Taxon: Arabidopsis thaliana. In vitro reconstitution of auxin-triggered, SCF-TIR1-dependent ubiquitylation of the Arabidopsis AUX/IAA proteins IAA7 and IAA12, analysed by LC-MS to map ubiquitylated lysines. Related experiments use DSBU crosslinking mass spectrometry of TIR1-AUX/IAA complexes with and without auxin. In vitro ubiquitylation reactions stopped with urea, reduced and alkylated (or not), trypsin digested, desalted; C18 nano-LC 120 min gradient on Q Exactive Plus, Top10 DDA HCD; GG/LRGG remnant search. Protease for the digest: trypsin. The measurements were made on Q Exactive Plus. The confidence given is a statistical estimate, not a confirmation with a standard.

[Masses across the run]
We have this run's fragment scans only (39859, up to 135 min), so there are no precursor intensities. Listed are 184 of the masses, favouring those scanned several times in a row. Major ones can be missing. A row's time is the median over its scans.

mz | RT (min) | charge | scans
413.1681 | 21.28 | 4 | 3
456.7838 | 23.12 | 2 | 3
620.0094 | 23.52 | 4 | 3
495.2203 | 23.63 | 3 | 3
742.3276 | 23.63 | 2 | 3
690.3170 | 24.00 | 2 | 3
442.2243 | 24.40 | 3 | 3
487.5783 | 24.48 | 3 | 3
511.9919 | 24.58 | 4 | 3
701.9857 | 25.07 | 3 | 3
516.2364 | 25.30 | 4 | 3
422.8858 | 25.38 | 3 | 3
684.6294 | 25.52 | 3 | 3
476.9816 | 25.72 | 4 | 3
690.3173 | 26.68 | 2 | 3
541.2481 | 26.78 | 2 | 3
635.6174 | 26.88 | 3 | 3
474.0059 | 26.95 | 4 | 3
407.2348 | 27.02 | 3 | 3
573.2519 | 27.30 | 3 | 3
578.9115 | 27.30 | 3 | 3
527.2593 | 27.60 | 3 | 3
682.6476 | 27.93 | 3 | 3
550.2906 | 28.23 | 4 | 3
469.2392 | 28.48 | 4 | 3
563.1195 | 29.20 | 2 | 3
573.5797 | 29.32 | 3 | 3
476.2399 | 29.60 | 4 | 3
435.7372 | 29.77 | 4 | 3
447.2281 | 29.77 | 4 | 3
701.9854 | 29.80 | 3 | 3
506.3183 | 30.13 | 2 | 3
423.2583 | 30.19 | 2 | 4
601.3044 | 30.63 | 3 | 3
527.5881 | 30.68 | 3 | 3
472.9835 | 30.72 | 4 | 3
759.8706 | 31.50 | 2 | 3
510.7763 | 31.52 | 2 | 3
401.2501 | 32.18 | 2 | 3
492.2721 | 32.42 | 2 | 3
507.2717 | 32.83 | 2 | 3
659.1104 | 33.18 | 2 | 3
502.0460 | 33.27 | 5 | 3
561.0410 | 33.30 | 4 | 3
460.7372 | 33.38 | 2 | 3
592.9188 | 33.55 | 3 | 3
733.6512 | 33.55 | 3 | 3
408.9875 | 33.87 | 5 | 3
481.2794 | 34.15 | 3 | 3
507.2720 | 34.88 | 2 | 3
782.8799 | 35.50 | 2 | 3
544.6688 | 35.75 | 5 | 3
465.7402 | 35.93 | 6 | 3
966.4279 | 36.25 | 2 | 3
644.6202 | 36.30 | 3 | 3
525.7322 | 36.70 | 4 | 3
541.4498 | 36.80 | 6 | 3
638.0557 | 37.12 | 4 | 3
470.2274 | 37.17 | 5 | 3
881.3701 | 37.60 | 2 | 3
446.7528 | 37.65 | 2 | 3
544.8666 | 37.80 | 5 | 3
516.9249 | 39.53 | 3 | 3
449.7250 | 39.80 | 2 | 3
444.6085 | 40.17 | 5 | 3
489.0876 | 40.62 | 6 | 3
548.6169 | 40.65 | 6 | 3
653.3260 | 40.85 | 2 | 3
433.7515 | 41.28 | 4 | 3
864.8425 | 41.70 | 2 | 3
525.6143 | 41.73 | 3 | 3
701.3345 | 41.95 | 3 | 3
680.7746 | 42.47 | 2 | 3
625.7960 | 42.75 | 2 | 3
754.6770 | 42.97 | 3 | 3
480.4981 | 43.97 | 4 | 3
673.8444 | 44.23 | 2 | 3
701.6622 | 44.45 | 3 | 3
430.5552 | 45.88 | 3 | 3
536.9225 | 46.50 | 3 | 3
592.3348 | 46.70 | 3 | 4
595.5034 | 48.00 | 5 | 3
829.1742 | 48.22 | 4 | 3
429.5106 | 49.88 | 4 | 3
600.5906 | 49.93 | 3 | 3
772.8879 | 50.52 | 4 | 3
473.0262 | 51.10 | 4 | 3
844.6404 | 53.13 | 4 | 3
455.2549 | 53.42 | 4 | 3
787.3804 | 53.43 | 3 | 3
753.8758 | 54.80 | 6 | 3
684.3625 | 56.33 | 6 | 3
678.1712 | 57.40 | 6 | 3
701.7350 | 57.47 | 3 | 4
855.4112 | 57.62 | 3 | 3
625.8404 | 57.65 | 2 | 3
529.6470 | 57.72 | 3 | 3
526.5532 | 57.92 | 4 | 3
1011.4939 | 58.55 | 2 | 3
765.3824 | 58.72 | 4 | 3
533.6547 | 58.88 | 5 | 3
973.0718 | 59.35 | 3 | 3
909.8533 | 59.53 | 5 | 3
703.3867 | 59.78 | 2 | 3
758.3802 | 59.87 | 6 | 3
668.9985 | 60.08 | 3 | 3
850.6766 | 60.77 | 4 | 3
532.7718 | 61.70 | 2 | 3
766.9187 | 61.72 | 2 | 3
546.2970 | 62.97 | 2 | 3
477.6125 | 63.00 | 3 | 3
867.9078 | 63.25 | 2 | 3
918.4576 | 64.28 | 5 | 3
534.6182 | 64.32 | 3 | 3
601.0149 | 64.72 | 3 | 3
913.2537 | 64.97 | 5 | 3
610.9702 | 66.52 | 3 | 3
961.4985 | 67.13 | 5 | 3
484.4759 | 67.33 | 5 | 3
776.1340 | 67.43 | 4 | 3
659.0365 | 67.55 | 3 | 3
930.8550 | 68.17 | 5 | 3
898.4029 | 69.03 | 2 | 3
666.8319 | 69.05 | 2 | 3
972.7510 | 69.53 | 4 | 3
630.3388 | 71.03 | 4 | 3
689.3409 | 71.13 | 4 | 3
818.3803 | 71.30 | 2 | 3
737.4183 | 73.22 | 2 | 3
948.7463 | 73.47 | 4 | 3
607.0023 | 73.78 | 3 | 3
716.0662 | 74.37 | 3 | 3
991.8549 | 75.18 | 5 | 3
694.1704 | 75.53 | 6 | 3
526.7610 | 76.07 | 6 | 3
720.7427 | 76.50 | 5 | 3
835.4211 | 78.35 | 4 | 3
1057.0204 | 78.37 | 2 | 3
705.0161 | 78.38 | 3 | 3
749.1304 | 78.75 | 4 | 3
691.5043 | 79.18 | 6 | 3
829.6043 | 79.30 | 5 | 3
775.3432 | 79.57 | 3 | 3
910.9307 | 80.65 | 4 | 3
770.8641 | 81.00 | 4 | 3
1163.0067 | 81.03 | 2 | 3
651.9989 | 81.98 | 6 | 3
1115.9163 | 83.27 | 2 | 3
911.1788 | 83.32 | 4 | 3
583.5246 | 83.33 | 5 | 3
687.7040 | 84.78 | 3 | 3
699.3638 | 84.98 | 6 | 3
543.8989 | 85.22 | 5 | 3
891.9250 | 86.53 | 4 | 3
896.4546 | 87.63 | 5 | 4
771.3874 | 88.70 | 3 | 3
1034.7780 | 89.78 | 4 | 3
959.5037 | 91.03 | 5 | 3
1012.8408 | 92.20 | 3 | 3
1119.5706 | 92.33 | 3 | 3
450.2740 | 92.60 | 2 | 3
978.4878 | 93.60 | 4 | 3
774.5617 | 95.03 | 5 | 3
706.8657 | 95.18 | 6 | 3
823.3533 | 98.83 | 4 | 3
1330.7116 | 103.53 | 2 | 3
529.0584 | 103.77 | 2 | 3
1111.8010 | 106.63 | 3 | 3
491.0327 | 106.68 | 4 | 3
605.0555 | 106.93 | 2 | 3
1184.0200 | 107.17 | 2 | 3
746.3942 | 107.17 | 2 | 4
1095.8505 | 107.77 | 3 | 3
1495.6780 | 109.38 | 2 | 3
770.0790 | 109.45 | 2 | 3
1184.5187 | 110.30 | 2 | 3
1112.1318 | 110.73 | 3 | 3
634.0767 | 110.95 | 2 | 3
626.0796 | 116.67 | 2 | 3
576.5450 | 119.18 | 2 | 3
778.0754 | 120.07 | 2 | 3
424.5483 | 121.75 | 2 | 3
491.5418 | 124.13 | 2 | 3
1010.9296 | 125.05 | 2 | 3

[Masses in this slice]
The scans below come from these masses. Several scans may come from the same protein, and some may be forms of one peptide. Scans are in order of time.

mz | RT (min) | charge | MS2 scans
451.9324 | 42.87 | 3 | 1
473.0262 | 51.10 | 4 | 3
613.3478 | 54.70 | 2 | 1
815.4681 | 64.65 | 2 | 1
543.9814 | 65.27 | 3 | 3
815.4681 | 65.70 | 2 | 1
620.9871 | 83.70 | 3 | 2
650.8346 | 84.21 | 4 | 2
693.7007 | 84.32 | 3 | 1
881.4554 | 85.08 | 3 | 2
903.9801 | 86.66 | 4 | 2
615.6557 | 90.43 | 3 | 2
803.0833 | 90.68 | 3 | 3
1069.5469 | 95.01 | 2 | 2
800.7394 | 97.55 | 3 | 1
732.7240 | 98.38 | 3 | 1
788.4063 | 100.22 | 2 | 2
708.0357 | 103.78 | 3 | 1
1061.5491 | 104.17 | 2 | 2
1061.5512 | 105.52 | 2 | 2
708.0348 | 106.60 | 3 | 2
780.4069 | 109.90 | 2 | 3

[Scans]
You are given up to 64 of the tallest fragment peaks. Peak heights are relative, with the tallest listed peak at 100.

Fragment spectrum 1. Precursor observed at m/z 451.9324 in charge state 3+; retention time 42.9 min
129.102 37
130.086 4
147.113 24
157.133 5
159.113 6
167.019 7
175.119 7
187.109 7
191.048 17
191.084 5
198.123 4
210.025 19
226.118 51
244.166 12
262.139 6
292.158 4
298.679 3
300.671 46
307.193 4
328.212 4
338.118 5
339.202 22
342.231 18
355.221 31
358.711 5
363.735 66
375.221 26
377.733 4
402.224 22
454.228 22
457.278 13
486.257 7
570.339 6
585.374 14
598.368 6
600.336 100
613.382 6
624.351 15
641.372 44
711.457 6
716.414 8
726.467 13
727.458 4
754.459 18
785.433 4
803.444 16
Top hit: K[Carbamyl]RIEAIPQIDK
Confidence: leaning
Alternatives: [Carbamyl]-KRIEAIPQIDK (doubtful)
From: Glutathione S-transferase class-mu 26 kDa isozyme (P08515, Schistosoma japonicum)
Peak annotations (top candidate): 129.10 y1-H2O | 130.09 y1-NH3 | 147.11 y1 | 262.14 y2 | 292.16 y5-NH3++ | 300.67 y5++ | 328.21 b2 | 339.20 internal IPQ | 375.22 y3 | 377.73 b6++ | 454.23 internal PQID | 486.26 y4-NH3 | 570.34 b4 | 600.34 y5 | 613.38 a5 | 624.35 b5-NH3 | 641.37 b5 | 726.47 a6 | 754.46 b6

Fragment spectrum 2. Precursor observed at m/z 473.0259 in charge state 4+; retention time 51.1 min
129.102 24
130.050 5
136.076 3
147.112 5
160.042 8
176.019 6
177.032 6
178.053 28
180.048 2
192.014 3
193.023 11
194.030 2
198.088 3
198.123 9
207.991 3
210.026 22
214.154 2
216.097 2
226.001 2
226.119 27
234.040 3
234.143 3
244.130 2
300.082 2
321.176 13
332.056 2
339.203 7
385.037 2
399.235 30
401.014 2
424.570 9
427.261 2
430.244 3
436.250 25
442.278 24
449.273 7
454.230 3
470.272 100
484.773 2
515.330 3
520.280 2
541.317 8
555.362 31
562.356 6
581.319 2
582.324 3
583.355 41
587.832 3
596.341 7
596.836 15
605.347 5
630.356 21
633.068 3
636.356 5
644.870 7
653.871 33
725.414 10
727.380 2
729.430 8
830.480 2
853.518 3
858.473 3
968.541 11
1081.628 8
Top hit: RIEAIPQIDKYLKSSK
Confidence: confident
From: Glutathione S-transferase class-mu 26 kDa isozyme (P08515, Schistosoma japonicum)
Peak annotations: 129.10 y1-H2O | 136.08 immonium Y | 147.11 y1 | 198.12 internal PQ-CO | 226.12 internal PQ | 234.14 y2 | 244.13 internal DK | 321.18 y3 | 339.20 internal IPQ | 399.24 b3 | 427.26 y7++ | 436.25 y11+++ | 442.28 a4 | 449.27 y4 | 454.23 internal PQID | 470.27 b4 | 484.77 y8++ | 520.28 internal IDKY | 541.32 y9++ | 555.36 a5 | 562.36 y5 | 582.32 internal PQIDK | 583.36 b5 | 596.34 y10-H2O++ | 596.84 y10-NH3++ | 605.35 y10++ | 644.87 y11-H2O++ | 653.87 y11++ | 725.41 y6 | 853.52 y7 | 858.47 y15-NH3++ | 968.54 y8 | 1081.63 y9

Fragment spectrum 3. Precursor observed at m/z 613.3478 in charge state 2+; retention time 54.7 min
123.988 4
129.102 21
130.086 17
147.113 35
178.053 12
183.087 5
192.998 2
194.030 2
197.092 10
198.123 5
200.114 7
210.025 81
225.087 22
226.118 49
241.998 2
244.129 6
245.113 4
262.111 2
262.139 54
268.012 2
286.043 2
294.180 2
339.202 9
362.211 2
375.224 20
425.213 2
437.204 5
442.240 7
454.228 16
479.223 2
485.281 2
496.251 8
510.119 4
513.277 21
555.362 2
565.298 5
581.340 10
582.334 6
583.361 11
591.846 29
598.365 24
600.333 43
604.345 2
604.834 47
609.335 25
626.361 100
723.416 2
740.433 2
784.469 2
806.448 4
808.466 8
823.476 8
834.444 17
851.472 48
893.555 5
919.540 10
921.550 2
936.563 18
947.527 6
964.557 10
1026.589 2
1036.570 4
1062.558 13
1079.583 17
Top hit: [Carbamyl]-RIEAIPQIDK
Confidence: fairly confident
From: Glutathione S-transferase class-mu 26 kDa isozyme (P08515, Schistosoma japonicum)
Peak annotations: 129.10 y1-H2O | 130.09 y1-NH3 | 147.11 y1 | 198.12 internal PQ-CO | 200.11 b1 | 226.12 internal PQ | 244.13 y2-H2O | 245.11 y2-NH3 | 262.14 y2 | 339.20 internal IPQ | 362.21 b6++ | 375.22 y3 | 425.21 b3-NH3 | 442.24 b3 | 454.23 internal PQID | 485.28 a4 | 496.25 b4-NH3 | 513.28 b4 | 598.37 a5 | 600.33 y5 | 604.35 parent-H2O++ | 604.83 parent-NH3++ | 609.34 b5-NH3 | 626.36 b5 | 723.42 b6 | 823.48 a7 | 834.44 b7-NH3 | 851.47 b7 | 936.56 a8 | 947.53 b8-NH3 | 964.56 b8 | 1026.59 y9 | 1062.56 b9-NH3 | 1079.58 b9

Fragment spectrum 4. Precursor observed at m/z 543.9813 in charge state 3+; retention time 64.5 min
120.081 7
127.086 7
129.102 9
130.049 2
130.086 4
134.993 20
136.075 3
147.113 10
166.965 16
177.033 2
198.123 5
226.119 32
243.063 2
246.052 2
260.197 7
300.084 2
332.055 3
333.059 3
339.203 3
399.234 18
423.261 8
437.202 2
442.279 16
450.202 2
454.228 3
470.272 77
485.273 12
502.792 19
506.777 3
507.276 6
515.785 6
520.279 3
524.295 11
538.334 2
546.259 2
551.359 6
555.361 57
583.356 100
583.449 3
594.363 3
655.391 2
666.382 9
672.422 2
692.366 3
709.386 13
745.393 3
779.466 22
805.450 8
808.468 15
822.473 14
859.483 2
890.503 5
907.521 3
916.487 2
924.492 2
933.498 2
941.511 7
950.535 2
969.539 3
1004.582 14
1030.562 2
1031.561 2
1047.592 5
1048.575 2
Against scan 2, the neutral mass is about 259.15 Da lighter. Recurring here: that scan's b3, b4, b5 and y1. Shifted by that mass, divided by the ion's charge: scan 2's y7 to 594.36 (y4 here), y8 to 709.39 (y5 here), y9 to 822.47 (y6 here), y11++ to 524.30 (y8++ here).
Top hit: RIEAIPQIDK[Carbamyl]YLK
Confidence: fairly confident
From: Glutathione S-transferase class-mu 26 kDa isozyme (P08515, Schistosoma japonicum)
Peak annotations: 127.09 b2-NH3++ | 129.10 y1-H2O | 130.09 y1-NH3 | 136.08 immonium Y | 147.11 y1 | 198.12 internal PQ-CO | 226.12 internal PQ | 260.20 y2 | 339.20 internal IPQ | 399.23 b3 | 423.26 y3 | 442.28 a4 | 450.20 internal DK[Carbamyl]Y | 454.23 internal PQID | 470.27 b4 | 515.79 y8-NH3++ | 524.30 y8++ | 555.36 a5 | 583.36 b5 | 594.36 y4 | 692.37 y5-NH3 | 709.39 y5 | 805.45 y6-NH3 | 808.47 b7 | 822.47 y6 | 933.50 y7-NH3 | 950.54 y7 | 1030.56 y8-NH3 | 1047.59 y8

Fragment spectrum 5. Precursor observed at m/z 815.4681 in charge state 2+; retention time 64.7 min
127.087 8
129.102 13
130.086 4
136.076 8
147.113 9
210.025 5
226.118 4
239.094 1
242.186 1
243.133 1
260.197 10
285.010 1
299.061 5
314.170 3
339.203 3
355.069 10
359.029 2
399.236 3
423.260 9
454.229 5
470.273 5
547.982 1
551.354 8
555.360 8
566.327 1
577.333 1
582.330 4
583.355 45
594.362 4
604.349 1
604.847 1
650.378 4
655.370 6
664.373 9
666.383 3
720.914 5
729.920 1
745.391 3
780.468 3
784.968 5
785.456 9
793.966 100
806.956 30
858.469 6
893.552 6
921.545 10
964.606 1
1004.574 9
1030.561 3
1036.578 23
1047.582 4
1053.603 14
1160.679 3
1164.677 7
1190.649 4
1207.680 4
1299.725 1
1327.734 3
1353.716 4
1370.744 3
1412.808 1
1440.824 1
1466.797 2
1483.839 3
Same neutral mass as scan 4, at another charge and at about the same time. The peaks in common include scan 4's b3, b4, b5, y1, y2, y3, y4 and y8.
Top hit: RIEAIPQIDK[Carbamyl]YLK
Confidence: fairly confident
From: Glutathione S-transferase class-mu 26 kDa isozyme (P08515, Schistosoma japonicum)
Peak annotations: 129.10 y1-H2O | 130.09 y1-NH3 | 136.08 immonium Y | 147.11 y1 | 226.12 internal PQ | 242.19 y2-H2O | 243.13 internal IE | 260.20 y2 | 314.17 internal IEA | 339.20 internal IPQ | 399.24 b3 | 423.26 y3 | 454.23 internal PQID | 470.27 b4 | 555.36 a5 | 566.33 b5-NH3 | 577.33 y4-NH3 | 583.36 b5 | 594.36 y4 | 604.35 b10++ | 604.85 b10++ M+1 | 806.96 parent-NH3++ | 893.55 a8 | 921.55 b8 | 1030.56 y8-NH3 | 1036.58 b9 | 1047.58 y8 | 1160.68 y9 | 1190.65 b10-NH3 | 1207.68 b10 | 1353.72 b11-NH3 | 1370.74 b11 | 1466.80 b12-NH3 | 1483.84 b12

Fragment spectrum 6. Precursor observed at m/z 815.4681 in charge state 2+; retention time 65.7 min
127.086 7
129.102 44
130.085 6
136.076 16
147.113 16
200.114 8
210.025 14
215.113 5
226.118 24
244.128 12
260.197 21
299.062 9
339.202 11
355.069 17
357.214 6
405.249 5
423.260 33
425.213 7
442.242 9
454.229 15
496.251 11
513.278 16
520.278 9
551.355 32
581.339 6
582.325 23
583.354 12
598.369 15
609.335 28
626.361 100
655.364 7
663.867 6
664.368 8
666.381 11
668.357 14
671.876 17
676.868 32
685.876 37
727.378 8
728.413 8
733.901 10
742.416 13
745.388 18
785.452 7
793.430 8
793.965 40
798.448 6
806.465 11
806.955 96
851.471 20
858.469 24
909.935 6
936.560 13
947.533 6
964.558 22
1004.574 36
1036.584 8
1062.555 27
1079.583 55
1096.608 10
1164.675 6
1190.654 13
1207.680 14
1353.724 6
The same precursor as scan 5. A modification may sit on another residue here, which would move the fragments between the two sites. Shared peaks include scan 5's b10, y1, y2 and y3.
Top hit: [Carbamyl]-RIEAIPQIDKYLK
Confidence: fairly confident
From: Glutathione S-transferase class-mu 26 kDa isozyme (P08515, Schistosoma japonicum)
Peak annotations: 129.10 y1-H2O | 130.09 y1-NH3 | 136.08 immonium Y | 147.11 y1 | 200.11 b1 | 226.12 internal PQ | 244.13 internal DK | 260.20 y2 | 339.20 internal IPQ | 357.21 internal IDK | 405.25 y3-H2O | 423.26 y3 | 425.21 b3-NH3 | 442.24 b3 | 454.23 internal PQID | 496.25 b4-NH3 | 513.28 b4 | 520.28 internal IDKY | 551.36 y4 | 582.33 internal PQIDK | 598.37 a5 | 609.34 b5-NH3 | 626.36 b5 | 666.38 y5 | 676.87 b11-H2O++ | 685.88 b11++ | 733.90 b12-NH3++ | 742.42 b12++ | 745.39 internal PQIDKY | 806.47 parent-H2O++ | 806.96 parent-NH3++ | 851.47 b7 | 936.56 a8 | 947.53 b8-NH3 | 964.56 b8 | 1004.57 y8 | 1062.56 b9-NH3 | 1079.58 b9 | 1190.65 b10-NH3 | 1207.68 b10 | 1353.72 b11-NH3

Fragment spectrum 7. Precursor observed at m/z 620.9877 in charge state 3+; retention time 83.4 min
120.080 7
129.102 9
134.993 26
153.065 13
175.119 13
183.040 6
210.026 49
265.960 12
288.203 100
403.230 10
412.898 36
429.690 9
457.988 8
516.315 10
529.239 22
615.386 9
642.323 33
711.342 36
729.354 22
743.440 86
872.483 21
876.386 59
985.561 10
Top hit: [Carbamyl]-ERAEISM[Oxidation]LEGAVLDIR
Confidence: fairly confident
From: Glutathione S-transferase class-mu 26 kDa isozyme (P08515, Schistosoma japonicum)
Peak annotations: 175.12 y1 | 288.20 y2 | 403.23 y3 | 429.69 b7-H2O++ | 516.32 y4 | 529.24 b4 | 615.39 y5 | 642.32 b5 | 711.34 b6-H2O | 729.35 b6 | 743.44 y7 | 872.48 y8 | 876.39 b7 | 985.56 y9

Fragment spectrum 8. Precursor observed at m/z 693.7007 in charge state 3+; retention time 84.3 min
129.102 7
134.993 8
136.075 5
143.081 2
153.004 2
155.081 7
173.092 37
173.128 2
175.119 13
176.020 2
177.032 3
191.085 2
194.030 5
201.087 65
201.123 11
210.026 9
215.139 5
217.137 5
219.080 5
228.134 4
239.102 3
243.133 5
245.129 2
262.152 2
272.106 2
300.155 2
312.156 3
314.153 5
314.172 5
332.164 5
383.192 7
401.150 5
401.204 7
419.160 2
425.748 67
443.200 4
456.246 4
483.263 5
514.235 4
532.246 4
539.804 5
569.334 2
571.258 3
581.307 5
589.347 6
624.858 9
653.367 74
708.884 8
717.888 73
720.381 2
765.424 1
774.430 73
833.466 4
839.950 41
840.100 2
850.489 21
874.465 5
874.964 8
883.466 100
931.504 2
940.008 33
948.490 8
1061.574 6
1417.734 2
Top hit: AEISMLEGAVLDIRYGVSR
Confidence: confident
From: Glutathione S-transferase class-mu 26 kDa isozyme (P08515, Schistosoma japonicum)
Peak annotations: 136.08 immonium Y | 173.09 a2 | 173.13 internal IS-CO | 175.12 y1 | 191.09 internal SM-CO | 201.09 b2 | 201.12 internal IS | 215.14 internal EI-CO | 217.14 internal ML-CO | 219.08 internal SM | 228.13 internal GAV | 243.13 internal EI | 245.13 internal ML | 262.15 y2 | 300.16 internal LEG | 314.15 internal ISM-H2O | 314.17 b3 | 332.16 internal ISM | 383.19 b4-H2O | 401.20 b4 | 425.75 y7++ | 483.26 y8++ | 514.24 b5-H2O | 532.25 b5 | 539.80 y9++ | 581.31 y5 | 624.86 y11++ | 653.37 y12++ | 708.88 y13-H2O++ | 717.89 y13++ | 720.38 y6-NH3 | 765.42 y14-H2O++ | 774.43 y14++ | 833.47 y7-NH3 | 839.95 y15++ | 850.49 y7 | 874.47 y16-H2O++ | 874.96 y16-H2O++ M+1 | 883.47 y16++ | 931.50 y17-NH3++ | 940.01 y17++ | 948.49 y8-NH3 | 1061.57 y9-NH3 | 1417.73 y13-NH3

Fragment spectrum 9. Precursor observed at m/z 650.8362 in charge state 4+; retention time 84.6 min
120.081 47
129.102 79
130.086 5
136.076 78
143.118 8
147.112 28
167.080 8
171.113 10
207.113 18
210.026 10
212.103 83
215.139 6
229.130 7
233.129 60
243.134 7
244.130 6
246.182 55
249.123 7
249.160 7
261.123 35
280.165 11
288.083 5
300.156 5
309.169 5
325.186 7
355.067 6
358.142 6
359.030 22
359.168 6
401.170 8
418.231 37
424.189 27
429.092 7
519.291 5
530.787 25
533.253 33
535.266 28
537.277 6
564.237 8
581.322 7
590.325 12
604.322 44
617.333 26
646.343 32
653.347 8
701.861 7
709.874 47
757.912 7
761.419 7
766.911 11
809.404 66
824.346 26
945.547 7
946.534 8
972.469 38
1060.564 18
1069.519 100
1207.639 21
Top hit: N[Deamidated]KKFELGLEFPNLPYYIDGDVK
Confidence: confident
From: Glutathione S-transferase class-mu 26 kDa isozyme (P08515, Schistosoma japonicum)
Peak annotations: 120.08 immonium F | 129.10 y1-H2O | 130.09 y1-NH3 | 136.08 immonium Y | 143.12 internal LG-CO | 147.11 y1 | 171.11 internal LG | 212.10 internal PN | 215.14 internal EL-CO | 233.13 internal PY-CO | 243.13 internal EL | 244.13 b2 | 246.18 y2 | 261.12 internal PY | 288.08 internal DGD | 300.16 internal ELG | 325.19 internal PNL | 359.17 internal FPN | 418.23 y4 | 424.19 internal PYY | 519.29 b4 | 530.79 b9++ | 533.25 y5 | 535.27 y9++ | 604.32 b10++ | 646.34 y6 | 709.87 b12++ | 761.42 b6 | 809.40 y7 | 972.47 y8 | 1060.56 b9 | 1069.52 y9 | 1207.64 b10

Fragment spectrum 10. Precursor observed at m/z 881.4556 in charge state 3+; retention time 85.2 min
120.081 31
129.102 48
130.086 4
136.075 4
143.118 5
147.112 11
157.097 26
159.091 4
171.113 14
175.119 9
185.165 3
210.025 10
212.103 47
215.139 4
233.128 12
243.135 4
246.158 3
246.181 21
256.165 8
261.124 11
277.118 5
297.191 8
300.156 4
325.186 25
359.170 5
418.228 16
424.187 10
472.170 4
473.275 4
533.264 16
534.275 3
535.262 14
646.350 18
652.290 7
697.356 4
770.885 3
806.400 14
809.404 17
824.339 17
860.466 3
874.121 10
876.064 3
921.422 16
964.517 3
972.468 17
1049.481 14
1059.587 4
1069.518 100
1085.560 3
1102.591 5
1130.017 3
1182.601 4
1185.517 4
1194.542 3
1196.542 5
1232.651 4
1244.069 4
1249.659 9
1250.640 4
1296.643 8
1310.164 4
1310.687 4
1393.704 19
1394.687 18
Top hit: NKK[Carbamyl]FELGLEFPNLPYYIDGDVK
Confidence: doubtful
Alternatives: NK[Carbamyl]KFELGLEFPNLPYYIDGDVK (doubtful); [Carbamyl]-NKKFELGLEFPNLPYYIDGDVK (doubtful)
From: Glutathione S-transferase class-mu 26 kDa isozyme (P08515, Schistosoma japonicum)
Peak annotations (top candidate): 120.08 immonium F | 129.10 y1-H2O | 130.09 y1-NH3 | 136.08 immonium Y | 143.12 internal LG-CO | 147.11 y1 | 171.11 internal LG | 212.10 internal PN | 215.14 internal EL-CO | 233.13 internal PY-CO | 243.14 internal EL | 246.18 y2 | 261.12 internal PY | 277.12 internal FE | 300.16 internal ELG | 325.19 internal PNL | 359.17 internal FPN | 418.23 y4 | 424.19 internal PYY | 533.26 y5 | 535.26 y9++ | 646.35 y6 | 697.36 y12++ | 770.89 y13++ | 809.40 y7 | 860.47 b7 | 972.47 y8 | 1069.52 y9 | 1085.56 b9-NH3 | 1102.59 b9 | 1182.60 y10 | 1232.65 b10-NH3 | 1249.66 b10 | 1296.64 y11 | 1393.70 y12

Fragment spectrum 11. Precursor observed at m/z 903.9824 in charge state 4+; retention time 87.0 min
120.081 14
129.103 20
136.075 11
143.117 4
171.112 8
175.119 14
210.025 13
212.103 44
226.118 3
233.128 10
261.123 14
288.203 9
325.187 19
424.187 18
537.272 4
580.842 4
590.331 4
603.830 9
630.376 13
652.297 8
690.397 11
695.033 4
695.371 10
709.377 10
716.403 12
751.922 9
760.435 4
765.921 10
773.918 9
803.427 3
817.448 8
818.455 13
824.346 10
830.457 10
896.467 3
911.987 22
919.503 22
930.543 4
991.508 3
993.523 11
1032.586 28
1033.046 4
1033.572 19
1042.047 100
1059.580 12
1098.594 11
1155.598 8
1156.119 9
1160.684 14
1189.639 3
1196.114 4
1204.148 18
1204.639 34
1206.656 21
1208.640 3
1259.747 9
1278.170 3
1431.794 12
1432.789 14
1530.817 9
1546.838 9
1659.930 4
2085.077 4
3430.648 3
Top hit: NKKFELGLEFPNLPYYIDGDVKLTQSMAIIR
Confidence: confident
From: Glutathione S-transferase class-mu 26 kDa isozyme (P08515, Schistosoma japonicum)
Peak annotations: 120.08 immonium F | 136.08 immonium Y | 143.12 internal LG-CO | 171.11 internal LG | 175.12 y1 | 212.10 internal PN | 226.12 b2-NH3 | 233.13 internal PY-CO | 261.12 internal PY | 288.20 y2 | 325.19 internal PNL | 424.19 internal PYY | 537.27 internal LPYY | 580.84 y10++ | 603.83 b10++ | 630.38 y11++ | 652.30 internal PYYID | 690.40 y6 | 695.03 y18+++ | 709.38 b12++ | 716.40 y13++ | 760.44 b6 | 765.92 b13++ | 773.92 y14++ | 817.45 b7 | 818.46 y7 | 830.46 y15++ | 911.99 y16++ | 919.50 y8 | 930.54 b8 | 993.52 y17++ | 1032.59 y9 | 1033.05 y18-H2O++ | 1042.05 y18++ | 1059.58 b9 | 1098.59 y19++ | 1155.60 y20++ | 1160.68 y10 | 1189.64 b10-NH3 | 1204.15 y21++ | 1204.64 y21++ M+1 | 1206.66 b10 | 1259.75 y11 | 1431.79 y13 | 1432.79 y13 M+1 | 1530.82 b13 | 1546.84 y14 | 1659.93 y15

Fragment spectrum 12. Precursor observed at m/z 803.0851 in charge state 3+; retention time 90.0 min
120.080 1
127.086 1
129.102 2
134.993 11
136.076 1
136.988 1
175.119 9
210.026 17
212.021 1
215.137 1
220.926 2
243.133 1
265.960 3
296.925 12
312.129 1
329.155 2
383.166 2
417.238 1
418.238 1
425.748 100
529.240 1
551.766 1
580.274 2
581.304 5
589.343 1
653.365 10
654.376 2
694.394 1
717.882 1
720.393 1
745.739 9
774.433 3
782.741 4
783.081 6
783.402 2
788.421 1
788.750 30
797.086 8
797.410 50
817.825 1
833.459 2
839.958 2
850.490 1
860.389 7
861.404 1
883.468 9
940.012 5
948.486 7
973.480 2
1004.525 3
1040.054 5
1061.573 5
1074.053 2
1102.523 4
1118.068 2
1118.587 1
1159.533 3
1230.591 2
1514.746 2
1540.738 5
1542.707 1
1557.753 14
Relative to scan 8, this peptide measures about 328.15 Da heavier. Shared peaks include that scan's y7, y7++, y12++, y13++, y14++, y15++, y16++ and y17++. Moved by the same mass: scan 8's b2 to 529.24 (b4 here), b5 to 860.39 (b7 here).
Top hit: [Carbamyl]-ERAEISMLEGAVLDIRYGVSR
Confidence: leaning
From: Glutathione S-transferase class-mu 26 kDa isozyme (P08515, Schistosoma japonicum), if the peptide is right
Peak annotations: 136.08 immonium Y | 175.12 y1 | 215.14 internal EI-CO | 243.13 internal EI | 312.13 b2-NH3 | 329.16 b2 | 383.17 b3-NH3 | 417.24 y7-NH3++ | 418.24 y4 | 425.75 y7++ | 529.24 b4 | 551.77 b9++ | 580.27 b10++ | 581.30 y5 | 589.34 y10++ | 653.37 y12++ | 717.88 y13++ | 720.39 y6-NH3 | 745.74 y20+++ | 774.43 y14++ | 797.09 parent-H2O+++ | 797.41 parent-NH3+++ | 833.46 y7-NH3 | 839.96 y15++ | 850.49 y7 | 860.39 b7 | 883.47 y16++ | 940.01 y17++ | 948.49 y8-NH3 | 973.48 b8 | 1004.53 y18++ | 1040.05 y19++ | 1061.57 y9-NH3 | 1102.52 b9 | 1159.53 b10 | 1230.59 b11 | 1540.74 b14-NH3 | 1557.75 b14

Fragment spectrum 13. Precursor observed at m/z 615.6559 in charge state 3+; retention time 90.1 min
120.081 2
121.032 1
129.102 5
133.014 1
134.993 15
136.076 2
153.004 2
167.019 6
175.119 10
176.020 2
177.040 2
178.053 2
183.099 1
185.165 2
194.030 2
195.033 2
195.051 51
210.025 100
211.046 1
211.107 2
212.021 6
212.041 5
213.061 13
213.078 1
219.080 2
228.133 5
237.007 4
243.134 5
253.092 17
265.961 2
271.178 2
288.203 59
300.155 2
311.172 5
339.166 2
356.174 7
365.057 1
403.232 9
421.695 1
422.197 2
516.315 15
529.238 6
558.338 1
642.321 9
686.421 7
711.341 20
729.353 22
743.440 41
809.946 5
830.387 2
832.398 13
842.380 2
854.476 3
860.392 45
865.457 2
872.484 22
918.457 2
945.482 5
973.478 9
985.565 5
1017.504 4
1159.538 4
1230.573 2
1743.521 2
Relative to scan 7, the neutral mass is about 16.00 Da lighter. Recurring here: that scan's b6, y1, y2, y3, y4, y7, y8 and y9. Shifted by that mass: that scan's b7 to 860.39.
Top hit: [Carbamyl]-ERAEISMLEGAVLDIR
Confidence: tentative
From: Glutathione S-transferase class-mu 26 kDa isozyme (P08515, Schistosoma japonicum), if the peptide is right
Peak annotations: 175.12 y1 | 219.08 internal SM | 228.13 internal GAV | 243.13 internal EI | 271.18 y2-NH3 | 288.20 y2 | 300.16 internal LEG | 356.17 b6-H2O++ | 403.23 y3 | 421.70 b7-H2O++ | 516.32 y4 | 529.24 b4 | 642.32 b5 | 686.42 y6 | 711.34 b6-H2O | 729.35 b6 | 743.44 y7 | 832.40 a7 | 842.38 b7-H2O | 854.48 y8-H2O | 860.39 b7 | 872.48 y8 | 945.48 a8 | 973.48 b8 | 985.57 y9 | 1159.54 b10 | 1230.57 b11

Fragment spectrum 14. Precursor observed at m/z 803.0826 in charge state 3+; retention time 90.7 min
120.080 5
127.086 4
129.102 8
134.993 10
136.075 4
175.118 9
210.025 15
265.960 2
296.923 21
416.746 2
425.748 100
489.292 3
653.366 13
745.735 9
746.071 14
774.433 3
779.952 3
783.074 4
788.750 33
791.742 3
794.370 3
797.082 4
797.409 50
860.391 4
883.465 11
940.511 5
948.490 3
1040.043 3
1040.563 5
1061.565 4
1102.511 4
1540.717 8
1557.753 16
Top hit: [Carbamyl]-ERAEISMLEGAVLDIRYGVSR
Confidence: doubtful
From: Glutathione S-transferase class-mu 26 kDa isozyme (P08515, Schistosoma japonicum), if the peptide is right
Peak annotations: 136.08 immonium Y | 175.12 y1 | 416.75 y7-H2O++ | 425.75 y7++ | 653.37 y12++ | 745.74 y20+++ | 746.07 y20+++ M+1 | 774.43 y14++ | 797.08 parent-H2O+++ | 797.41 parent-NH3+++ | 860.39 b7 | 883.47 y16++ | 948.49 y8-NH3 | 1040.04 y19++ | 1061.57 y9-NH3 | 1102.51 b9 | 1540.72 b14-NH3 | 1557.75 b14

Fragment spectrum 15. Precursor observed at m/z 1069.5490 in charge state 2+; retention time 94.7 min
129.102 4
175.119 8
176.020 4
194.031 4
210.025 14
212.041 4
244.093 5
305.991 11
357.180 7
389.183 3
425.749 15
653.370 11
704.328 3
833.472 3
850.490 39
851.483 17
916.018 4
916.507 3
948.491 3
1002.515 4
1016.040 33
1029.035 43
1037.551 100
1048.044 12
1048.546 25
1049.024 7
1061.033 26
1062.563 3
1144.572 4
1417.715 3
Top hit: [Carbamyl]-AEISM[Oxidation]LEGAVLDIRYGVSR
Confidence: doubtful
From: Glutathione S-transferase class-mu 26 kDa isozyme (P08515, Schistosoma japonicum), if the peptide is right
Peak annotations: 175.12 y1 | 244.09 b2 | 357.18 b3 | 653.37 y12++ | 704.33 b6 | 850.49 y7 | 948.49 y8-NH3 | 1037.55 parent-CH4SO++ | 1061.03 parent-NH3++

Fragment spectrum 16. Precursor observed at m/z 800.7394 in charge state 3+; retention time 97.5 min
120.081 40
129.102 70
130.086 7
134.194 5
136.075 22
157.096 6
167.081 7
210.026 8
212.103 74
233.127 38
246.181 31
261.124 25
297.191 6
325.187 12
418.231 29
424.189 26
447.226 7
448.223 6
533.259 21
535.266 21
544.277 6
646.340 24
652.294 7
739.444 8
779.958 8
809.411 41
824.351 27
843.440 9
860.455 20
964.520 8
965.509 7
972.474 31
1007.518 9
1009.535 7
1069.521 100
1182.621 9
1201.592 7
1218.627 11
Against scan 9, the neutral mass is about 200.12 Da lighter. The peaks in common include scan 9's y2, y4, y5, y6, y7, y8, y9 and y9++. Shifted by that mass: that scan's b9 to 860.46 (b7 here), b10 to 1007.52 (b8 here).
Top hit: [Carbamyl]-KFELGLEFPNLPYYIDGDVK
Confidence: tentative
Alternatives: K[Carbamyl]FELGLEFPNLPYYIDGDVK (doubtful)
From: Glutathione S-transferase class-mu 26 kDa isozyme (P08515, Schistosoma japonicum), if the peptide is right
Peak annotations (top candidate): 120.08 immonium F | 129.10 y1-H2O | 130.09 y1-NH3 | 136.08 immonium Y | 212.10 internal PN | 233.13 internal PY-CO | 246.18 y2 | 261.12 internal PY | 325.19 internal PNL | 418.23 y4 | 424.19 internal PYY | 447.23 internal FELG | 448.22 b3 | 533.26 y5 | 535.27 y9++ | 544.28 b4-NH3 | 646.34 y6 | 809.41 y7 | 843.44 b7-NH3 | 860.46 b7 | 972.47 y8 | 1007.52 b8 | 1069.52 y9 | 1182.62 y10 | 1201.59 b10-NH3 | 1218.63 b10

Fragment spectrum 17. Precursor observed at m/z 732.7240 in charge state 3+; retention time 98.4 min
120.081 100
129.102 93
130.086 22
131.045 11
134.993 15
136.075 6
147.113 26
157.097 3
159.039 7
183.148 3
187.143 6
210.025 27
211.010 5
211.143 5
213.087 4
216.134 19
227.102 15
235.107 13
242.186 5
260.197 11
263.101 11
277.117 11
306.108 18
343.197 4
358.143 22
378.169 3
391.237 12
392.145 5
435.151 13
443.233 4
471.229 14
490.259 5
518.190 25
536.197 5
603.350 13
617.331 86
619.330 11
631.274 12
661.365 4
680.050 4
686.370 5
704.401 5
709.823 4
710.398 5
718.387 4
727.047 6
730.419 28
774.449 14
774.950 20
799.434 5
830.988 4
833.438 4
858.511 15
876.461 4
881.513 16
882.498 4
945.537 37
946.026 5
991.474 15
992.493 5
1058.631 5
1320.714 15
Top hit: [Carbamyl]-DFETLKVDFLSKLPEMLK
Confidence: fairly confident
From: Glutathione S-transferase class-mu 26 kDa isozyme (P08515, Schistosoma japonicum)
Peak annotations: 120.08 immonium F | 129.10 y1-H2O | 130.09 y1-NH3 | 131.05 a1 | 147.11 y1 | 159.04 b1 | 183.15 internal LP-CO | 211.14 internal LP | 216.13 internal SK | 227.10 internal PE | 235.11 internal DF-CO | 242.19 y2-H2O | 260.20 y2 | 263.10 internal DF | 277.12 internal FE | 306.11 b2 | 343.20 internal KVD | 358.14 internal PEM | 378.17 internal FET | 391.24 y3 | 435.15 b3 | 471.23 internal LPEM | 518.19 b4-H2O | 536.20 b4 | 603.35 y10++ | 617.33 y5 | 631.27 b5-H2O | 680.05 y17+++ | 710.40 y12++ | 727.05 parent-NH3+++ | 730.42 y6 | 774.45 y13++ | 774.95 y13++ M+1 | 830.99 y14++ | 858.51 y7 | 881.51 y15++ | 945.54 y8 | 946.03 y16++ | 991.47 b8 | 1058.63 y9 | 1320.71 y11

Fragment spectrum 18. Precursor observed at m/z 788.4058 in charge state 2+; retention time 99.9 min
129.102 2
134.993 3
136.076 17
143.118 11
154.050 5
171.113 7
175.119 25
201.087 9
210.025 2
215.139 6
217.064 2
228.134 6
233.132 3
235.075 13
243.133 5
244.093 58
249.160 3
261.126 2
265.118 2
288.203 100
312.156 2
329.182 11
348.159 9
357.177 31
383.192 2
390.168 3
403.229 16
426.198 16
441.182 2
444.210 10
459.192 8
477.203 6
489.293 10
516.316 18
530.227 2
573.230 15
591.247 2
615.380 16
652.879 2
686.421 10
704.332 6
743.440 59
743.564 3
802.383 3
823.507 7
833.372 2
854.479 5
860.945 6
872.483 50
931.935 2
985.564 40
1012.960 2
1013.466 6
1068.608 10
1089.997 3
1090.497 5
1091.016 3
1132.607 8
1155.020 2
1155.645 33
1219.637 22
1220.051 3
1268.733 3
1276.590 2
Compared with scan 7, the neutral mass is about 285.14 Da lighter. The peaks in common include scan 7's y1, y2, y3, y4, y5, y7, y8 and y9. Shifted by that mass: scan 7's b4 to 244.09 (b2 here), b5 to 357.18 (b3 here), b6 to 444.21 (b4 here), b7 to 591.25 (b5 here).
Top hit: [Carbamyl]-AEISM[Oxidation]LEGAVLDIR
Confidence: fairly confident
From: Glutathione S-transferase class-mu 26 kDa isozyme (P08515, Schistosoma japonicum)
Peak annotations: 143.12 internal AV-CO | 171.11 internal AV | 175.12 y1 | 215.14 internal EI-CO | 217.06 internal SM[Oxidation]-H2O | 228.13 internal GAV | 233.13 internal M[Oxidation]L-CO | 235.08 internal SM[Oxidation] | 243.13 internal EI | 244.09 b2 | 261.13 internal M[Oxidation]L | 288.20 y2 | 329.18 a3 | 348.16 internal ISM[Oxidation] | 357.18 b3 | 390.17 internal M[Oxidation]LE | 403.23 y3 | 426.20 b4-H2O | 444.21 b4 | 477.20 internal EISM[Oxidation] | 516.32 y4 | 573.23 b5-H2O | 591.25 b5 | 615.38 y5 | 686.42 y6 | 704.33 b6 | 743.44 y7 | 833.37 b7 | 854.48 y8-H2O | 872.48 y8 | 985.56 y9 | 1068.61 y10-CH4SO | 1132.61 y10 | 1219.64 y11

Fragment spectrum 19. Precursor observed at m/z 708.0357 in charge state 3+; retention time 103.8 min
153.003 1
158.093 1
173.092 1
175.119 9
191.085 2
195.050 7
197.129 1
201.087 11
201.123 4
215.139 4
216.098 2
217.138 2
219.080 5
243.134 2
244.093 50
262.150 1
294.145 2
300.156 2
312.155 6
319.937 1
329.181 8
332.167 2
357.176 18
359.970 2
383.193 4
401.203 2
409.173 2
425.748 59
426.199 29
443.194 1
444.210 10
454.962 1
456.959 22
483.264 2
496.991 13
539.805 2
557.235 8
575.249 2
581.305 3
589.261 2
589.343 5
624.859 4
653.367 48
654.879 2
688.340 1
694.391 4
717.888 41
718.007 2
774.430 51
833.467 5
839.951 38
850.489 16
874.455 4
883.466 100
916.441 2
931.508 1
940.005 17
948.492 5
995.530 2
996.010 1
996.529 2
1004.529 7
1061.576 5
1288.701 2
Compared with scan 8, this peptide measures about 43.01 Da heavier. The peaks in common include that scan's y9++, y11++, y12++, y13++, y14++, y15++, y16++ and y17++. Moved by the same mass: scan 8's b2 to 244.09, b3 to 357.18, b4 to 444.21, b5 to 575.25.
Top hit: [Carbamyl]-AEISMLEGAVLDIRYGVSR
Confidence: fairly confident
From: Glutathione S-transferase class-mu 26 kDa isozyme (P08515, Schistosoma japonicum)
Peak annotations: 158.09 y1-NH3 | 175.12 y1 | 191.09 internal SM-CO | 201.12 internal IS | 215.14 internal EI-CO | 216.10 a2 | 219.08 internal SM | 243.13 internal EI | 244.09 b2 | 262.15 y2 | 300.16 internal LEG | 329.18 a3 | 357.18 b3 | 425.75 y7++ | 426.20 b4-H2O | 444.21 b4 | 483.26 y8++ | 539.81 y9++ | 557.24 b5-H2O | 575.25 b5 | 581.31 y5 | 589.34 y10++ | 624.86 y11++ | 653.37 y12++ | 688.34 b6 | 717.89 y13++ | 774.43 y14++ | 833.47 y7-NH3 | 839.95 y15++ | 850.49 y7 | 874.46 y16-H2O++ | 883.47 y16++ | 940.01 y17++ | 948.49 y8-NH3 | 995.53 y18-H2O++ | 996.01 y18-NH3++ | 1004.53 y18++ | 1061.58 y9-NH3 | 1288.70 y12-NH3

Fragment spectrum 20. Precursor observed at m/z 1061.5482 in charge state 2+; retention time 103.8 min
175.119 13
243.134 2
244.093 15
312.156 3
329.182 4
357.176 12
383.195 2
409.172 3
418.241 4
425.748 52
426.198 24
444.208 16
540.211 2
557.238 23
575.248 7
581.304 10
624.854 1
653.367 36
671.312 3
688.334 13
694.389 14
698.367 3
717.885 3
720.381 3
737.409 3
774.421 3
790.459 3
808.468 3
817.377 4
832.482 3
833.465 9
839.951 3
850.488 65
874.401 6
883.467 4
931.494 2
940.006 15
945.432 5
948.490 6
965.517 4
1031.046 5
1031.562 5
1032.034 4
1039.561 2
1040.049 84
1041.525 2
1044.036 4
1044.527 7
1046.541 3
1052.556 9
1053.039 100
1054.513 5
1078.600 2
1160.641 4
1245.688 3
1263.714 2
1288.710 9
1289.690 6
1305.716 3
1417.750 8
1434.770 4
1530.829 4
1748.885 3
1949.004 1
Same neutral mass as scan 19, in a different charge state and at about the same time. Shared peaks include that scan's y5, y7, y11++, y12++, y13++, y15++, y16++ and y17++.
Top hit: [Carbamyl]-AEISMLEGAVLDIRYGVSR
Confidence: fairly confident
From: Glutathione S-transferase class-mu 26 kDa isozyme (P08515, Schistosoma japonicum)
Peak annotations: 175.12 y1 | 243.13 internal EI | 244.09 b2 | 329.18 a3 | 357.18 b3 | 418.24 y4 | 426.20 b4-H2O | 444.21 b4 | 557.24 b5-H2O | 575.25 b5 | 581.30 y5 | 624.85 y11++ | 653.37 y12++ | 688.33 b6 | 717.89 y13++ | 720.38 y6-NH3 | 737.41 y6 | 817.38 b7 | 832.48 y7-H2O | 833.47 y7-NH3 | 839.95 y15++ | 850.49 y7 | 874.40 b8 | 883.47 y16++ | 931.49 y17-NH3++ | 940.01 y17++ | 945.43 b9 | 948.49 y8-NH3 | 965.52 y8 | 1052.56 parent-H2O++ | 1053.04 parent-NH3++ | 1078.60 y9 | 1160.64 y10-NH3 | 1288.71 y12-NH3 | 1305.72 y12 | 1417.75 y13-NH3 | 1434.77 y13 | 1530.83 y14-NH3 | 1748.89 y16-NH3

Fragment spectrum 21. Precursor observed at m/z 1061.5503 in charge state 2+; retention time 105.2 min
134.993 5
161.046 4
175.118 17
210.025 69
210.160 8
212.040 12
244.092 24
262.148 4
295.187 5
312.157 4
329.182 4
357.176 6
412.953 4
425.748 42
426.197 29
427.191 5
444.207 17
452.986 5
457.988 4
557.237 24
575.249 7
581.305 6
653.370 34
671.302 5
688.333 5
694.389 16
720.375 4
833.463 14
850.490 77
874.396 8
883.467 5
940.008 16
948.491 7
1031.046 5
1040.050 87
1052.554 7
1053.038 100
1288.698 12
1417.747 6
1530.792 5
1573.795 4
Same neutral mass as scan 19, at another charge. The peaks in common include scan 19's b6, y1, y2, y5, y7, y12++, y16++ and y17++.
Top hit: [Carbamyl]-AEISMLEGAVLDIRYGVSR
Confidence: fairly confident
From: Glutathione S-transferase class-mu 26 kDa isozyme (P08515, Schistosoma japonicum)
Peak annotations: 175.12 y1 | 244.09 b2 | 262.15 y2 | 329.18 a3 | 357.18 b3 | 426.20 b4-H2O | 444.21 b4 | 557.24 b5-H2O | 575.25 b5 | 581.31 y5 | 653.37 y12++ | 688.33 b6 | 720.38 y6-NH3 | 833.46 y7-NH3 | 850.49 y7 | 874.40 b8 | 883.47 y16++ | 940.01 y17++ | 948.49 y8-NH3 | 1052.55 parent-H2O++ | 1053.04 parent-NH3++ | 1288.70 y12-NH3 | 1417.75 y13-NH3

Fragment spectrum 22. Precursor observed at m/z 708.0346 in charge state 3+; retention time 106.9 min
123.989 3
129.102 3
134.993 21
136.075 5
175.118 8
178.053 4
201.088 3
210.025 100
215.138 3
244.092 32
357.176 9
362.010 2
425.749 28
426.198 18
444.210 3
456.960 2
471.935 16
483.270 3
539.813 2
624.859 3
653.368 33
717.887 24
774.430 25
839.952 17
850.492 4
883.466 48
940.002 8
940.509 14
The same neutral mass as scan 20, in a different charge state, but 3 min later. Recurring here: that scan's y1, y7, y11++, y12++, y13++, y15++, y16++ and y17++.
Top hit: [Carbamyl]-AEISMLEGAVLDIRYGVSR
Confidence: fairly confident
From: Glutathione S-transferase class-mu 26 kDa isozyme (P08515, Schistosoma japonicum)
Peak annotations: 136.08 immonium Y | 175.12 y1 | 244.09 b2 | 357.18 b3 | 425.75 y7++ | 426.20 b4-H2O | 444.21 b4 | 624.86 y11++ | 653.37 y12++ | 717.89 y13++ | 774.43 y14++ | 839.95 y15++ | 850.49 y7 | 883.47 y16++ | 940.00 y17++ | 940.51 y17++ M+1

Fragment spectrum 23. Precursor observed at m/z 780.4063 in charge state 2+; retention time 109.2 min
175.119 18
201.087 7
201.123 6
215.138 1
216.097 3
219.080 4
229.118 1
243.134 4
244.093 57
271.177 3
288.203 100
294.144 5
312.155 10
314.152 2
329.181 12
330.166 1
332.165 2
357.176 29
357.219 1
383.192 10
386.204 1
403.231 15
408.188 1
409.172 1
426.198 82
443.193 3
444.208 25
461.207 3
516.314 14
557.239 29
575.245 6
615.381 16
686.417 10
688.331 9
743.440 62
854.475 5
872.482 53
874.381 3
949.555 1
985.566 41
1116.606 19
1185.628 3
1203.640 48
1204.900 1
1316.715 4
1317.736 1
Against scan 18, this peptide measures about 16.00 Da lighter. The peaks in common include that scan's y2, y3, y4, y5, y6, y7, y8 and y9. Shifted by that mass: scan 18's b5 to 575.25, b6 to 688.33, y10 to 1116.61, y11 to 1203.64.
Top hit: [Carbamyl]-AEISMLEGAVLDIR
Confidence: fairly confident
From: Glutathione S-transferase class-mu 26 kDa isozyme (P08515, Schistosoma japonicum)
Peak annotations: 175.12 y1 | 201.12 internal IS | 215.14 internal EI-CO | 216.10 a2 | 219.08 internal SM | 229.12 internal LD | 243.13 internal EI | 244.09 b2 | 271.18 y2-NH3 | 288.20 y2 | 312.16 internal EIS-H2O | 314.15 internal ISM-H2O | 329.18 a3 | 330.17 internal EIS | 332.17 internal ISM | 357.18 b3 | 386.20 y3-NH3 | 403.23 y3 | 426.20 b4-H2O | 444.21 b4 | 461.21 internal EISM | 516.31 y4 | 557.24 b5-H2O | 575.25 b5 | 615.38 y5 | 686.42 y6 | 688.33 b6 | 743.44 y7 | 854.48 y8-H2O | 872.48 y8 | 985.57 y9 | 1116.61 y10 | 1185.63 y11-H2O | 1203.64 y11 | 1316.72 y12

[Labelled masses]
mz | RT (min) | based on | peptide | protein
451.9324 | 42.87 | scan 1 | K[Carbamyl]RIEAIPQIDK (site uncertain) | Glutathione S-transferase class-mu 26 kDa isozyme (P08515)
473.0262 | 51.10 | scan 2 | RIEAIPQIDKYLKSSK | Glutathione S-transferase class-mu 26 kDa isozyme (P08515)
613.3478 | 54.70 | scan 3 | [Carbamyl]-RIEAIPQIDK | Glutathione S-transferase class-mu 26 kDa isozyme (P08515)
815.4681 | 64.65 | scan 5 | RIEAIPQIDK[Carbamyl]YLK | Glutathione S-transferase class-mu 26 kDa isozyme (P08515)
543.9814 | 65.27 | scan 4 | RIEAIPQIDK[Carbamyl]YLK | Glutathione S-transferase class-mu 26 kDa isozyme (P08515)
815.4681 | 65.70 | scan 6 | [Carbamyl]-RIEAIPQIDKYLK | Glutathione S-transferase class-mu 26 kDa isozyme (P08515)
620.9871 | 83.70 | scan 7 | [Carbamyl]-ERAEISM[Oxidation]LEGAVLDIR | Glutathione S-transferase class-mu 26 kDa isozyme (P08515)
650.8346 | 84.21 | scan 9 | N[Deamidated]KKFELGLEFPNLPYYIDGDVK | Glutathione S-transferase class-mu 26 kDa isozyme (P08515)
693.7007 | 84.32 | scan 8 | AEISMLEGAVLDIRYGVSR | Glutathione S-transferase class-mu 26 kDa isozyme (P08515)
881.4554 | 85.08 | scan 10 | NKK[Carbamyl]FELGLEFPNLPYYIDGDVK (site uncertain) | Glutathione S-transferase class-mu 26 kDa isozyme (P08515)
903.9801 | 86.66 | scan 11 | NKKFELGLEFPNLPYYIDGDVKLTQSMAIIR | Glutathione S-transferase class-mu 26 kDa isozyme (P08515)
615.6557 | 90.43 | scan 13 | [Carbamyl]-ERAEISMLEGAVLDIR (uncertain) | Glutathione S-transferase class-mu 26 kDa isozyme (P08515), if the peptide is right
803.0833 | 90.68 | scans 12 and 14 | [Carbamyl]-ERAEISMLEGAVLDIRYGVSR (uncertain) | Glutathione S-transferase class-mu 26 kDa isozyme (P08515), if the peptide is right
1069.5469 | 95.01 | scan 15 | [Carbamyl]-AEISM[Oxidation]LEGAVLDIRYGVSR (only a guess) | Glutathione S-transferase class-mu 26 kDa isozyme (P08515), if the peptide is right
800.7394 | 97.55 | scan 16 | [Carbamyl]-KFELGLEFPNLPYYIDGDVK (uncertain) | Glutathione S-transferase class-mu 26 kDa isozyme (P08515), if the peptide is right
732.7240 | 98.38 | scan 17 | [Carbamyl]-DFETLKVDFLSKLPEMLK | Glutathione S-transferase class-mu 26 kDa isozyme (P08515)
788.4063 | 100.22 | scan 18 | [Carbamyl]-AEISM[Oxidation]LEGAVLDIR | Glutathione S-transferase class-mu 26 kDa isozyme (P08515)
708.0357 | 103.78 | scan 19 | [Carbamyl]-AEISMLEGAVLDIRYGVSR | Glutathione S-transferase class-mu 26 kDa isozyme (P08515)
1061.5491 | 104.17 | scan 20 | [Carbamyl]-AEISMLEGAVLDIRYGVSR | Glutathione S-transferase class-mu 26 kDa isozyme (P08515)
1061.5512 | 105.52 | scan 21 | [Carbamyl]-AEISMLEGAVLDIRYGVSR | Glutathione S-transferase class-mu 26 kDa isozyme (P08515)
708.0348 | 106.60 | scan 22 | [Carbamyl]-AEISMLEGAVLDIRYGVSR | Glutathione S-transferase class-mu 26 kDa isozyme (P08515)
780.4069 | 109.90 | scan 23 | [Carbamyl]-AEISMLEGAVLDIR | Glutathione S-transferase class-mu 26 kDa isozyme (P08515)

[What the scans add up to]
- Scans 1, 2, 3, 4, 5, 6, 7, 8, 9, 10, 11, 17, 18, 19, 20, 21, 22 and 23: 10 peptides of Glutathione S-transferase class-mu 26 kDa isozyme (P08515, Schistosoma japonicum). These scans cover residues 43-73, 88-108, 114-131 and 181-197 of its 218 residues. Scans 12, 13, 14, 15 and 16 may belong here too.